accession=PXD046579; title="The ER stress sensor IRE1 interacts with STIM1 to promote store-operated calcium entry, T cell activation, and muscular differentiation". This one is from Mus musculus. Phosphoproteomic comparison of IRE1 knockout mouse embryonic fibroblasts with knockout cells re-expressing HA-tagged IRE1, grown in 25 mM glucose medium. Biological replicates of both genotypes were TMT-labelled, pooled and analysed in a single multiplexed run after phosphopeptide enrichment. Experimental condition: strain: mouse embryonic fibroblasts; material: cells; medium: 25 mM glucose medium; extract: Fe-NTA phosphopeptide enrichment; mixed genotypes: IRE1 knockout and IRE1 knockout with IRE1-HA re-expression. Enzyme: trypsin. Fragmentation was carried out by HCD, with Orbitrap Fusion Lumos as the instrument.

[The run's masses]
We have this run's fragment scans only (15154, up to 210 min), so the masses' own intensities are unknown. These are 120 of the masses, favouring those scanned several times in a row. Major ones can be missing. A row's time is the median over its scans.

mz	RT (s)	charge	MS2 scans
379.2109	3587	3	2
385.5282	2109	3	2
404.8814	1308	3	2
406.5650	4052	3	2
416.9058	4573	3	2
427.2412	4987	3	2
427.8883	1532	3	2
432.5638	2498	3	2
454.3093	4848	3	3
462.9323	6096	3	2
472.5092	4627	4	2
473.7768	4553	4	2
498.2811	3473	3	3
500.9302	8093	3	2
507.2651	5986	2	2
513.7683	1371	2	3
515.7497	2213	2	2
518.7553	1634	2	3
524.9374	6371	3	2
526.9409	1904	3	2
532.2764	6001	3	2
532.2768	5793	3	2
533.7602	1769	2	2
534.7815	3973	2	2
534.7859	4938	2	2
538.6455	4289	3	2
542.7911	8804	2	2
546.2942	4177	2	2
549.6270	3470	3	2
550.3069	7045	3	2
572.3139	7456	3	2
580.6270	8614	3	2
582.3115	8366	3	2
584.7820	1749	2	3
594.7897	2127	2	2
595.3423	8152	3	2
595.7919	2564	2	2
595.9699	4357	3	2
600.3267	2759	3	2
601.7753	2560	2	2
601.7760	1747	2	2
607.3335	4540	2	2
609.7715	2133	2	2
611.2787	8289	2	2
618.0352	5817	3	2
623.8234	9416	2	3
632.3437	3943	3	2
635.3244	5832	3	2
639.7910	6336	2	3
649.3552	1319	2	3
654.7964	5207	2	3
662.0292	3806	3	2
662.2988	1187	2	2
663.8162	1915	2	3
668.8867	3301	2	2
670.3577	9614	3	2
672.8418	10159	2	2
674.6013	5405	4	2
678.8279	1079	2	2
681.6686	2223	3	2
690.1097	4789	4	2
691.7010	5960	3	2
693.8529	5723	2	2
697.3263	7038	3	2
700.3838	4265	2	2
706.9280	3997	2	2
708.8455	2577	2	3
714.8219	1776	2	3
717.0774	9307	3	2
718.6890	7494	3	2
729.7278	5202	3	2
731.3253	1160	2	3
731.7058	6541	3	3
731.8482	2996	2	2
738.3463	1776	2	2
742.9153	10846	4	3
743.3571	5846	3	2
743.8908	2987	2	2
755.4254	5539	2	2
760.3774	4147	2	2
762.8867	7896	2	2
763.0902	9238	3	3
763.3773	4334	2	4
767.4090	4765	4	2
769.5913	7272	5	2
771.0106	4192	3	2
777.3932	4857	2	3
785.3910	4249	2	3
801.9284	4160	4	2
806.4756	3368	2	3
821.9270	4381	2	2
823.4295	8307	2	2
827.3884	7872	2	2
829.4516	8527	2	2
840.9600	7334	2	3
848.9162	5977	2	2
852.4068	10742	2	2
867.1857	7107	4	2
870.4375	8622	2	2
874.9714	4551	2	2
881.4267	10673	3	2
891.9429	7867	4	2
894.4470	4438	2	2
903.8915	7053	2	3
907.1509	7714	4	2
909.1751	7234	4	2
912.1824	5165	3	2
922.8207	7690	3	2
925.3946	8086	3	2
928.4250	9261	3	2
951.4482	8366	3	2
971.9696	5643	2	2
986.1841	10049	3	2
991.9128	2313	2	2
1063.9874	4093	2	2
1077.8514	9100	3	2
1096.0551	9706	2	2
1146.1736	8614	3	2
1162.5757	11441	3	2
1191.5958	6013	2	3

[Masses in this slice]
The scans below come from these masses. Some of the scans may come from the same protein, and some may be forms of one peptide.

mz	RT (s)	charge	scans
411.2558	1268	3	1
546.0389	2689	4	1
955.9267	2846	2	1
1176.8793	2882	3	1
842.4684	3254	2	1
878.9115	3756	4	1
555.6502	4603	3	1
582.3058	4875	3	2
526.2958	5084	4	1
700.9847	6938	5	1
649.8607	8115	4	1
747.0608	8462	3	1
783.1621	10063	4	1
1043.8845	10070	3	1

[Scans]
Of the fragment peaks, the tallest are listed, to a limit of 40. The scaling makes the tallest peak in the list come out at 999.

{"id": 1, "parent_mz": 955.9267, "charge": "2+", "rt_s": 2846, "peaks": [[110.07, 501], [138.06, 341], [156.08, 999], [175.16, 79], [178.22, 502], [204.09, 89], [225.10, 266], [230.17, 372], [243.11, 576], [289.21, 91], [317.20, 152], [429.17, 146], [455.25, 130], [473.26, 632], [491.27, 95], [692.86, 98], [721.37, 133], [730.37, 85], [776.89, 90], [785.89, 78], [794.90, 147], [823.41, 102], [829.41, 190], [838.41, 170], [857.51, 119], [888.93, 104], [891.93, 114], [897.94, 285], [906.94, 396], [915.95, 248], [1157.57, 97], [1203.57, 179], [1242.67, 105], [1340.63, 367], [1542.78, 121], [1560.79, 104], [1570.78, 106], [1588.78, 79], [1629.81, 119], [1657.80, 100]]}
Assignments:
156.08 → y1 +H
243.11 → y2 +S
429.17 → y4 +GE
1340.63 → y13
317.20 → b1 +[TMT6plex]-S
225.10 → y2-18
473.26 → b3-98
692.86 → b12-98^2+
721.37 → b13-98^2+
1570.78 → b14-98
785.89 → b14-98^2+
1657.80 → b15-98
829.41 → b15-98^2+
289.21 → a1
906.94 → p-98^2+
110.07 → imm. H
230.17 → whole tag
Shortlist:
- [TMT6plex]-SSS[Phospho]PRGEASSLNGESH [70%]
- [TMT6plex]-SSSPRGEASS[Phospho]LNGESH [10%]
- [TMT6plex]-SSSPRGEAS[Phospho]SLNGESH [10%]
Positional isomers that this scan does not fully resolve.
From: YY1-associated factor 2 (Yaf2, Q99LW6)

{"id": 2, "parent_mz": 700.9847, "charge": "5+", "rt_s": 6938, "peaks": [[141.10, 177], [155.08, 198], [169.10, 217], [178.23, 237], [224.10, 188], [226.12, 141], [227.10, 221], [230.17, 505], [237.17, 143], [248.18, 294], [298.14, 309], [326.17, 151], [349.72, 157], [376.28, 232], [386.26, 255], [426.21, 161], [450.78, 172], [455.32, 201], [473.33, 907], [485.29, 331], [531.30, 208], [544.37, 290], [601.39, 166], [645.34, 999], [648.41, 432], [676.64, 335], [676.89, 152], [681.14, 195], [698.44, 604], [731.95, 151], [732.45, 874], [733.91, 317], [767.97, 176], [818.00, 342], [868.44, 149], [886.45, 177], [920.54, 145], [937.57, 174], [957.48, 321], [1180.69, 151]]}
Assignments:
376.28 → y1 +K[TMT6plex]
473.33 → y2 +P
237.17 → y2^2+
544.37 → y3 +A
601.39 → y4 +G
698.44 → y5 +P
349.72 → y5^2+
1180.69 → y10
818.00 → y12^2+ +PK[TMT6plex]
531.30 → b3 +[TMT6plex]-ATE
645.34 → b4 +N
886.45 → b7 +PGS
957.48 → b8 +A
455.32 → y2-18
868.44 → b7-18
141.10 → int AP-28
155.08 → int PG
169.10 → int AP
226.12 → int QP
227.10 → int PE
298.14 → int APE
326.17 → int PEV
230.17 → whole tag
Shortlist:
- [TMT6plex]-ATENPGSAPEVQDAQAAPK[TMT6plex]PGLSQPGAPK[TMT6plex] [90%]
From: Ubiquitin carboxyl-terminal hydrolase 30 (Usp30, Q3UN04)

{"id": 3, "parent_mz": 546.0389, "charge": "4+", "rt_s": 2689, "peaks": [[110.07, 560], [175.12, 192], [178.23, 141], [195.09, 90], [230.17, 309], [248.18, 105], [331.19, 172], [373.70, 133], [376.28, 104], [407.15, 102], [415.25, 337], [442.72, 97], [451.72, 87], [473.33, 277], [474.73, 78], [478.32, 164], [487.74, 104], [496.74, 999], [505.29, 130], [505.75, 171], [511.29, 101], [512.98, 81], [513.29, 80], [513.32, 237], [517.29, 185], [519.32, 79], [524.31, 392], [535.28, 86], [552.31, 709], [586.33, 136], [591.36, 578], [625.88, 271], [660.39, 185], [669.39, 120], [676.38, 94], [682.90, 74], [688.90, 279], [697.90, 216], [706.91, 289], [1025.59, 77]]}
Assignments:
376.28 → y1 +K[TMT6plex]
473.33 → y2 +P
478.32 → y6^2+
591.36 → y8^2+ +PE
415.25 → b2 +[TMT6plex]-AN
552.31 → b3 +H
373.70 → b5^2+ +HG
625.88 → y9-98^2+
669.39 → y10-98^2+
697.90 → y11-98^2+
535.28 → b3-17
451.72 → b7-98^2+
524.31 → a3
195.09 → int HG
110.07 → imm. H
230.17 → whole tag
Shortlist:
- [TMT6plex]-ANHHGSS[Phospho]PEQVVRPK[TMT6plex] [95%]
From: E3 ubiquitin-protein ligase Praja-2 (Pja2, Q80U04)

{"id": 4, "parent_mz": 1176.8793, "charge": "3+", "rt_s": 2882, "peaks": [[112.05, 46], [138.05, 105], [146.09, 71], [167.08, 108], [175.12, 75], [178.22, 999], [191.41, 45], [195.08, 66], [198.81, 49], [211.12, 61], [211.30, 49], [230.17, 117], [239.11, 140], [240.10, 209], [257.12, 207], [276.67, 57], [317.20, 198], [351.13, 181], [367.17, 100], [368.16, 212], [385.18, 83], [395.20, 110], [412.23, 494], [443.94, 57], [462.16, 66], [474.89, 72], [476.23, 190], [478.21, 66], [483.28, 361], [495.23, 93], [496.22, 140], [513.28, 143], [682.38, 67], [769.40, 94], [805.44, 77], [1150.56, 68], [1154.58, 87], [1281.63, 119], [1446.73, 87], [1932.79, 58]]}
Assignments:
175.12 → y1 +R
476.23 → y4 +PGM[Oxidation]
317.20 → b1 +[TMT6plex]-S
412.23 → y4-64
513.28 → y5-64
769.40 → y7-64
1281.63 → y11-64
483.28 → b3-98
805.44 → b6-98
230.17 → whole tag
Shortlist:
- [TMT6plex]-SPS[Phospho]PPQQQQQQQQQQQQQQQQQTPGM[Oxidation]R [30%]
- [TMT6plex]-SPSPPQQQQQQQQQQQQQQQQQT[Phospho]PGM[Oxidation]R [25%]
- something unlisted [45%]
Positional isomers that this scan does not fully resolve.
From: Rho GTPase-activating protein 17 (Arhgap17, Q3UIA2), if the peptide is right

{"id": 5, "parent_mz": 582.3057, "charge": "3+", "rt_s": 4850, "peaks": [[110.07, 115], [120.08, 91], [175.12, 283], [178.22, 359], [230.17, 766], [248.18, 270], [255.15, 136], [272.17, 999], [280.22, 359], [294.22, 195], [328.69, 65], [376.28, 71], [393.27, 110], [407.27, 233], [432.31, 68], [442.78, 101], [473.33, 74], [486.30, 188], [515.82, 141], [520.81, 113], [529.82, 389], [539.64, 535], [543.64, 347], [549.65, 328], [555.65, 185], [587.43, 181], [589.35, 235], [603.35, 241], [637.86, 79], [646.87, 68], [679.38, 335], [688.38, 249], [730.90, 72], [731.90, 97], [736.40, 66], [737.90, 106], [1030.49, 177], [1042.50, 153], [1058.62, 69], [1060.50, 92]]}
Assignments:
175.12 → y1 +R
272.17 → y2 +P
587.43 → b1 +[TMT6plex]-K[TMT6plex]
294.22 → b1^2+
407.27 → b3^2+ +PE
442.78 → b4^2+ +A
486.30 → b5^2+ +S
1058.62 → b6 +S
529.82 → b6^2+
603.35 → b7^2+ +F
646.87 → b8^2+ +S
255.15 → y2-17
1060.50 → y10-98
520.81 → b6-18^2+
637.86 → b8-18^2+
688.38 → b9-98^2+
549.65 → p-98^3+
120.08 → imm. F
230.17 → whole tag
Shortlist:
- [TMT6plex]-K[TMT6plex]PEASSFST[Phospho]PR [90%]
- [TMT6plex]-K[TMT6plex]PEASSFS[Phospho]TPR [5%]
Positional isomers that this scan does not fully resolve.
From: Ribosomal L1 domain-containing protein 1 (Rsl1d1, Q8BVY0)

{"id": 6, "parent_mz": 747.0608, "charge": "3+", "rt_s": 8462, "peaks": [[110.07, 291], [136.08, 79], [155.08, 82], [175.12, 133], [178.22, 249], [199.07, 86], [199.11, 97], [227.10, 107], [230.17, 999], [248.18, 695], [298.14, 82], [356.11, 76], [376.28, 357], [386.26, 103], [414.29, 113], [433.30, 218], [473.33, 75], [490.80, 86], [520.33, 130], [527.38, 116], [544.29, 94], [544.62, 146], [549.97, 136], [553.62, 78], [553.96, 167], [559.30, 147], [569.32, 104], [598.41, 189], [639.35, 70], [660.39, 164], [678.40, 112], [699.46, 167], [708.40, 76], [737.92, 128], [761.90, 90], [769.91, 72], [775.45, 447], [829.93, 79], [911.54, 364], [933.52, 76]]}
Assignments:
376.28 → y1 +K[TMT6plex]
433.30 → y2 +G
520.33 → y3 +S
678.40 → y5 +GT
775.45 → y6 +P
933.52 → y8 +SA
414.29 → b2 +[TMT6plex]-AL
527.38 → b3 +L
598.41 → b4 +A
699.46 → b5 +T
660.39 → y5-18
911.54 → b7-98
298.14 → int PEA
230.17 → whole tag
Shortlist:
- [TMT6plex]-ALLATET[Phospho]PEASAPGTSGK[TMT6plex] [98%]
From: Ribosomal L1 domain-containing protein 1 (Rsl1d1, Q8BVY0)

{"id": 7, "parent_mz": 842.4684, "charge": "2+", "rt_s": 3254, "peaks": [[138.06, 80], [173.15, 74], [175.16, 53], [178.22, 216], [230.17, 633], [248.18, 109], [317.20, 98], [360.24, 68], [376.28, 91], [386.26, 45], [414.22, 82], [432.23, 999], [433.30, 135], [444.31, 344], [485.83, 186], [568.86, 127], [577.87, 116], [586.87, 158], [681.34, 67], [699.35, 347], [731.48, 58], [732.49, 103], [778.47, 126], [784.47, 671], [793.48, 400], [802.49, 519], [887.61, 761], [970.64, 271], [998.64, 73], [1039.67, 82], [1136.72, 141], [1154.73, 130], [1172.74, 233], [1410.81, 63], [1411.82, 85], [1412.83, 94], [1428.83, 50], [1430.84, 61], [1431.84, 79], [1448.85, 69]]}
Assignments:
376.28 → y1 +K[TMT6plex]
433.30 → y2 +G
887.61 → y4 +PK[TMT6plex]
444.31 → y4^2+
317.20 → b1 +[TMT6plex]-S
432.23 → b2 +D
970.64 → y5-98
485.83 → y5-98^2+
1154.73 → y7-98
577.87 → y7-98^2+
414.22 → b2-18
699.35 → b5-98
793.48 → p-98^2+
230.17 → whole tag
Shortlist:
- [TMT6plex]-SDPST[Phospho]PK[TMT6plex]GK[TMT6plex] [99%]
From: Ribosomal L1 domain-containing protein 1 (Rsl1d1, Q8BVY0)

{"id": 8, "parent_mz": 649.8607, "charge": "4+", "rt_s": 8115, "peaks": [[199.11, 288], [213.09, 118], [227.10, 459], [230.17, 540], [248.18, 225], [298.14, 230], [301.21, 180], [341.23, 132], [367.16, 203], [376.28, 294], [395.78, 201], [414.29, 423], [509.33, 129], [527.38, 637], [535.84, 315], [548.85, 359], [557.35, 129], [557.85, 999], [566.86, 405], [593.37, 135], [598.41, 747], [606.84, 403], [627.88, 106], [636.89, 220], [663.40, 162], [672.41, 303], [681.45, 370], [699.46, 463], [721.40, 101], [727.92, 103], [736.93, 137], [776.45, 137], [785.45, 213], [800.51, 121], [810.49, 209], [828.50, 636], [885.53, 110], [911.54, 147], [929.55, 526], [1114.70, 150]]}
Relative to scan 6, the neutral mass is about 357.25 Da heavier. Shared peaks include that scan's b2, b3, b4, b5 and y1.
Assignments:
376.28 → y1 +K[TMT6plex]
395.78 → y3^2+ +GK[TMT6plex]
606.84 → y7^2+
721.40 → y10^2+ +ASA
301.21 → b1 +[TMT6plex]-A
414.29 → b2 +L
527.38 → b3 +L
598.41 → b4 +A
699.46 → b5 +T
828.50 → b6 +E
929.55 → b7 +T
509.33 → y6-98^2+
1114.70 → y7-98
557.85 → y7-98^2+
593.37 → y8-98^2+
636.89 → y9-98^2+
672.41 → y10-98^2+
736.93 → y11-98^2+
785.45 → y12-98^2+
681.45 → b5-18
810.49 → b6-18
911.54 → b7-18
800.51 → a6
199.11 → int TP
227.10 → int PE
298.14 → int PEA
230.17 → whole tag
Shortlist:
- [TMT6plex]-ALLATETPEASAPGTS[Phospho]GK[TMT6plex]K[TMT6plex] [65%]
- [TMT6plex]-ALLATETPEASAPGT[Phospho]SGK[TMT6plex]K[TMT6plex] [35%]
Positional isomers that this scan does not fully resolve.
From: Ribosomal L1 domain-containing protein 1 (Rsl1d1, Q8BVY0)

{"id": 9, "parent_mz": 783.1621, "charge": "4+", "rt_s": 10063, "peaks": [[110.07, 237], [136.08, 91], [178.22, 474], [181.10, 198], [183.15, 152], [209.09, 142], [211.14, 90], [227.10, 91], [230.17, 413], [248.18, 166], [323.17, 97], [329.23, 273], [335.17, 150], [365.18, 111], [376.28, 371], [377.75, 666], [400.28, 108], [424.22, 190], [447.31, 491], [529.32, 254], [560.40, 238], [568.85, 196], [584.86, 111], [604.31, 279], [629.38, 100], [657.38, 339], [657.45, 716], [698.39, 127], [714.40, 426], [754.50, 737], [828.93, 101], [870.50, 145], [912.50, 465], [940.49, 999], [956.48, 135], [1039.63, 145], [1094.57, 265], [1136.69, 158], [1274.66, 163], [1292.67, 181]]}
Assignments:
376.28 → y1 +K[TMT6plex]
447.31 → y2 +A
560.40 → y3 +L
657.45 → y4 +P
329.23 → y4^2+
754.50 → y5 +P
377.75 → y5^2+
1039.63 → y8 +PST
1136.69 → y9 +P
568.85 → y9^2+
400.28 → b2 +[TMT6plex]-LG
529.32 → b3 +E
657.38 → b4 +Q
714.40 → b5 +G
940.49 → b7 +PE
1094.57 → b9 +PG
1292.67 → b11 +PT
870.50 → y15-98^2+
1274.66 → b11-18
629.38 → a4
912.50 → a7
183.15 → int PL-28
209.09 → int PE-18
211.14 → int PL
227.10 → int PE
323.17 → int PPQ
424.22 → int TPPQ
230.17 → whole tag
Shortlist:
- [TMT6plex]-LGEQGPEPGPTPPQT[Phospho]PTPPSTPPLAK[TMT6plex] [60%]
- [TMT6plex]-LGEQGPEPGPTPPQTPT[Phospho]PPSTPPLAK[TMT6plex] [35%]
Positional isomers that this scan does not fully resolve.
From: Rho GTPase-activating protein 17 (Arhgap17, Q3UIA2)

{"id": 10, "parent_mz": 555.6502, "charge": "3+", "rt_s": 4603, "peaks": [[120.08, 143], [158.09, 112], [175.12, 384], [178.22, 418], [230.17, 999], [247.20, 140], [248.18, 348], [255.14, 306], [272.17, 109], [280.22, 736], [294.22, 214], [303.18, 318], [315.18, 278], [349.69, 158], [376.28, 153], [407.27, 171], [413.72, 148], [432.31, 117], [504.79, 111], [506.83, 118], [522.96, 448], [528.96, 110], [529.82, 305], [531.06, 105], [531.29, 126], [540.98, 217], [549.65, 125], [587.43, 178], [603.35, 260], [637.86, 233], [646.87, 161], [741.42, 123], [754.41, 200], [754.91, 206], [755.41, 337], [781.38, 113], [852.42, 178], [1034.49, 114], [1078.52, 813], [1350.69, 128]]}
Compared with scan 5, this peptide measures about 79.97 Da lighter. Shared peaks include that scan's b1, b1^2+, b3^2+, b6^2+, b7^2+, b8^2+, y1 and y2.
Assignments:
175.12 → y1 +R
272.17 → y2 +P
781.38 → y7
852.42 → y8 +A
1078.52 → y10 +PE
587.43 → b1 +[TMT6plex]-K[TMT6plex]
294.22 → b1^2+
407.27 → b3^2+ +PE
529.82 → b6^2+ +ASS
603.35 → b7^2+ +F
646.87 → b8^2+ +S
158.09 → y1-17
255.14 → y2-17
637.86 → b8-18^2+
549.65 → p-18^3+
120.08 → imm. F
230.17 → whole tag
Shortlist:
- [TMT6plex]-K[TMT6plex]PEASSFSTPR [99%]
From: Ribosomal L1 domain-containing protein 1 (Rsl1d1, Q8BVY0)

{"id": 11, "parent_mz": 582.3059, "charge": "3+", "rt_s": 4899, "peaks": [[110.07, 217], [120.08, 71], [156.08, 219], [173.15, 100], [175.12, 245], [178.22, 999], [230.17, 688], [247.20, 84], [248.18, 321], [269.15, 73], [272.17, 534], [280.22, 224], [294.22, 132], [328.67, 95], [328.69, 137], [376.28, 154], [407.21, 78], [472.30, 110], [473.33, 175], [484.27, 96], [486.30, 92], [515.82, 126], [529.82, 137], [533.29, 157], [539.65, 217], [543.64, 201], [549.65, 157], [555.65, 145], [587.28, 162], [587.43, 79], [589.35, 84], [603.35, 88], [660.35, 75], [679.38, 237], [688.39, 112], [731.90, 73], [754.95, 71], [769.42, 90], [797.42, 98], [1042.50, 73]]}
The same precursor as scan 5. The peaks in common include scan 5's b1, b1^2+, b5^2+, b6^2+, b7^2+, y1 and y2.
Assignments:
175.12 → y1 +R
272.17 → y2 +P
587.43 → b1 +[TMT6plex]-K[TMT6plex]
294.22 → b1^2+
486.30 → b5^2+
529.82 → b6^2+ +S
603.35 → b7^2+ +F
688.39 → b9-98^2+
549.65 → p-98^3+
120.08 → imm. F
230.17 → whole tag
Shortlist:
- [TMT6plex]-K[TMT6plex]PEASSFST[Phospho]PR [85%]
- [TMT6plex]-K[TMT6plex]PEASSFS[Phospho]TPR [10%]
Positional isomers that this scan does not fully resolve.
From: Ribosomal L1 domain-containing protein 1 (Rsl1d1, Q8BVY0)

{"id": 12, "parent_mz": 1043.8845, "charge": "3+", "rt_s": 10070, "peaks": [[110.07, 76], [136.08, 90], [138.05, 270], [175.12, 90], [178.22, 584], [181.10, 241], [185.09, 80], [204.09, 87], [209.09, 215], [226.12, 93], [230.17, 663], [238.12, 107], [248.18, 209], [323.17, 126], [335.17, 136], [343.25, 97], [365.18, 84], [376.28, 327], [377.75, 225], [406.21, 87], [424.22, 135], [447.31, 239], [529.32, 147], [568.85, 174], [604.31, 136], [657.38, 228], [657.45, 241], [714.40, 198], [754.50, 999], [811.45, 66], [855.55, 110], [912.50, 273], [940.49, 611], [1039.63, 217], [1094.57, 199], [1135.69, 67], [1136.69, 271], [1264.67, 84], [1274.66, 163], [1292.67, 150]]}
Assignments:
376.28 → y1 +K[TMT6plex]
447.31 → y2 +A
657.45 → y4 +PL
754.50 → y5 +P
377.75 → y5^2+
855.55 → y6 +T
1039.63 → y8 +PS
1136.69 → y9 +P
568.85 → y9^2+
343.25 → b1 +[TMT6plex]-L
529.32 → b3 +GE
657.38 → b4 +Q
714.40 → b5 +G
811.45 → b6 +P
940.49 → b7 +E
1094.57 → b9 +PG
1292.67 → b11 +PT
1274.66 → b11-18
912.50 → a7
1264.67 → a11
185.09 → int PS
226.12 → int PQ
323.17 → int PPQ
424.22 → int TPPQ
230.17 → whole tag
Shortlist:
- [TMT6plex]-LGEQGPEPGPTPPQT[Phospho]PTPPSTPPLAK[TMT6plex] [50%]
- [TMT6plex]-LGEQGPEPGPTPPQTPT[Phospho]PPSTPPLAK[TMT6plex] [45%]
Positional isomers that this scan does not fully resolve.
From: Rho GTPase-activating protein 17 (Arhgap17, Q3UIA2)

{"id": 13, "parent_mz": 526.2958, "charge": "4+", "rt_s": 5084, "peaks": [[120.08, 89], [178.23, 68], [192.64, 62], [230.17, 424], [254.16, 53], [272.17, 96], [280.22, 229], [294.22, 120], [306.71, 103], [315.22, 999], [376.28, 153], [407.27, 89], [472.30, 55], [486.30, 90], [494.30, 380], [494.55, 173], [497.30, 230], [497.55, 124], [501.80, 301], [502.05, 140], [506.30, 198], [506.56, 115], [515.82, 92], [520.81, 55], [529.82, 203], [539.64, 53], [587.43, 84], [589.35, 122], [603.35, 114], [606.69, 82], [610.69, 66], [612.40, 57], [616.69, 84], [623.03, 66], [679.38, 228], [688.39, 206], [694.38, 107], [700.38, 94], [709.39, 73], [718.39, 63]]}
Against scan 11, this peptide measures about 357.26 Da heavier. Shared peaks include that scan's b1, b1^2+, b5^2+, b6^2+ and b7^2+.
Assignments:
376.28 → y1 +K[TMT6plex]
315.22 → y3^2+ +PR
587.43 → b1 +[TMT6plex]-K[TMT6plex]
294.22 → b1^2+
407.27 → b3^2+ +PE
486.30 → b5^2+ +AS
529.82 → b6^2+ +S
603.35 → b7^2+ +F
612.40 → y3-17
306.71 → y3-17^2+
709.39 → y11-98^2+
520.81 → b6-18^2+
688.39 → b9-98^2+
501.80 → p-98^4+
254.16 → int PR
120.08 → imm. F
230.17 → whole tag
502.05 → p-98^4+ iso1
Shortlist:
- [TMT6plex]-K[TMT6plex]PEASSFST[Phospho]PRK[TMT6plex] [85%]
- [TMT6plex]-K[TMT6plex]PEASSFS[Phospho]TPRK[TMT6plex] [10%]
Positional isomers that this scan does not fully resolve.
From: Ribosomal L1 domain-containing protein 1 (Rsl1d1, Q8BVY0)

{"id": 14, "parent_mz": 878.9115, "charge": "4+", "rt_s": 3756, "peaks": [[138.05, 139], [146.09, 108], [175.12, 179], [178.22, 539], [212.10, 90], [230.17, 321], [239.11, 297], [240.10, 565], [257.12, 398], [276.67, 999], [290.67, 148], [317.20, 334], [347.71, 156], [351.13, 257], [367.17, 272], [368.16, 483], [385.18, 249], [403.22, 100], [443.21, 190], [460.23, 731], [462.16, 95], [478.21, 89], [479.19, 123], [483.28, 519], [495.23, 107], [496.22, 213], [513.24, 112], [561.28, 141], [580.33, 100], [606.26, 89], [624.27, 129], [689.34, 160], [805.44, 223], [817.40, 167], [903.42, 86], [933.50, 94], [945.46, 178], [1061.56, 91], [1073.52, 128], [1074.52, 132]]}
Assignments:
175.12 → y1 +R
460.23 → y4 +PGM
561.28 → y5 +T
689.34 → y6 +Q
817.40 → y7 +Q
945.46 → y8 +Q
1073.52 → y9 +Q
317.20 → b1 +[TMT6plex]-S
903.42 → b6
443.21 → y4-17
483.28 → b3-98
580.33 → b4-98
805.44 → b6-98
933.50 → b7-98
1061.56 → b8-98
385.18 → int QQQ
513.24 → int QQQQ
230.17 → whole tag
1074.52 → y9 iso1
Shortlist:
- [TMT6plex]-SPS[Phospho]PPQQQQQQQQQQQQQQQQQTPGMR [98%]
From: Rho GTPase-activating protein 17 (Arhgap17, Q3UIA2)

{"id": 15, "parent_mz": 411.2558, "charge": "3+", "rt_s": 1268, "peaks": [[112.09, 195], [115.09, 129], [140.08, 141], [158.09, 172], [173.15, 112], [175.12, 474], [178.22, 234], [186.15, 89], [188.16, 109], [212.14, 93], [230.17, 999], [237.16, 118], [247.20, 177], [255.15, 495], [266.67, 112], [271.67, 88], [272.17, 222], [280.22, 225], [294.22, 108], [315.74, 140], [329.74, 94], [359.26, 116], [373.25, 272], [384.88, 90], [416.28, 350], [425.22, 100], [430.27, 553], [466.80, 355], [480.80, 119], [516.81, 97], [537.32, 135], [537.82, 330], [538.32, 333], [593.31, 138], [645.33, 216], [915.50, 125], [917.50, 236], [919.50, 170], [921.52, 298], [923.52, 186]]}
Assignments:
175.12 → y1 +R
272.17 → y2 +P
645.33 → y6
294.22 → b1^2+ +[TMT6plex]-K[TMT6plex]
329.74 → b2^2+ +A
373.25 → b3^2+ +S
430.27 → b4^2+ +N
480.80 → b5^2+ +T
158.09 → y1-17
255.15 → y2-17
112.09 → imm. R-17
230.17 → whole tag
Shortlist:
- [TMT6plex]-K[TMT6plex]ASNTPR [99%]
From: Ribosomal L1 domain-containing protein 1 (Rsl1d1, Q8BVY0)

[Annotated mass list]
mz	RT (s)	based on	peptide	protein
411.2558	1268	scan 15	[TMT6plex]-K[TMT6plex]ASNTPR	Rsl1d1
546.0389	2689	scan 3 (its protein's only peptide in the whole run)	[TMT6plex]-ANHHGSS[Phospho]PEQVVRPK[TMT6plex]	Pja2 (rests on one peptide)
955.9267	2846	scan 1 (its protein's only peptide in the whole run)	[TMT6plex]-SSS[Phospho]PRGEASSLNGESH (site uncertain)	Yaf2 (rests on one peptide)
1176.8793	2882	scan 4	[TMT6plex]-SPS[Phospho]PPQQQQQQQQQQQQQQQQQTPGM[Oxidation]R (only a guess)	Arhgap17, if the peptide is right
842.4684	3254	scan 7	[TMT6plex]-SDPST[Phospho]PK[TMT6plex]GK[TMT6plex]	Rsl1d1
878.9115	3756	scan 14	[TMT6plex]-SPS[Phospho]PPQQQQQQQQQQQQQQQQQTPGMR	Arhgap17
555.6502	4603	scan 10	[TMT6plex]-K[TMT6plex]PEASSFSTPR	Rsl1d1
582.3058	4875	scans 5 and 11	[TMT6plex]-K[TMT6plex]PEASSFST[Phospho]PR (site uncertain)	Rsl1d1
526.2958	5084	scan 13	[TMT6plex]-K[TMT6plex]PEASSFST[Phospho]PRK[TMT6plex] (site uncertain)	Rsl1d1
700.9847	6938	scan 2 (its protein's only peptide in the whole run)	[TMT6plex]-ATENPGSAPEVQDAQAAPK[TMT6plex]PGLSQPGAPK[TMT6plex]	Usp30 (rests on one peptide)
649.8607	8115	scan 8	[TMT6plex]-ALLATETPEASAPGTS[Phospho]GK[TMT6plex]K[TMT6plex] (site uncertain)	Rsl1d1
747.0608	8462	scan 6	[TMT6plex]-ALLATET[Phospho]PEASAPGTSGK[TMT6plex]	Rsl1d1
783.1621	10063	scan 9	[TMT6plex]-LGEQGPEPGPTPPQT[Phospho]PTPPSTPPLAK[TMT6plex] (site uncertain)	Arhgap17
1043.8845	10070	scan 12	[TMT6plex]-LGEQGPEPGPTPPQT[Phospho]PTPPSTPPLAK[TMT6plex] (site uncertain)	Arhgap17

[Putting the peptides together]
- Scans 5, 6, 7, 8, 10, 11, 13 and 15: 6 peptides of Ribosomal L1 domain-containing protein 1 (Rsl1d1, Q8BVY0). These scans cover residues 381-389, 393-411, 421-432 and 436-442 of its 452 residues.
- Scans 9, 12 and 14: 2 peptides of Rho GTPase-activating protein 17 (Arhgap17, Q3UIA2). These scans cover residues 669-695 and 720-745 of its 846 residues. Scan 4 may belong here too.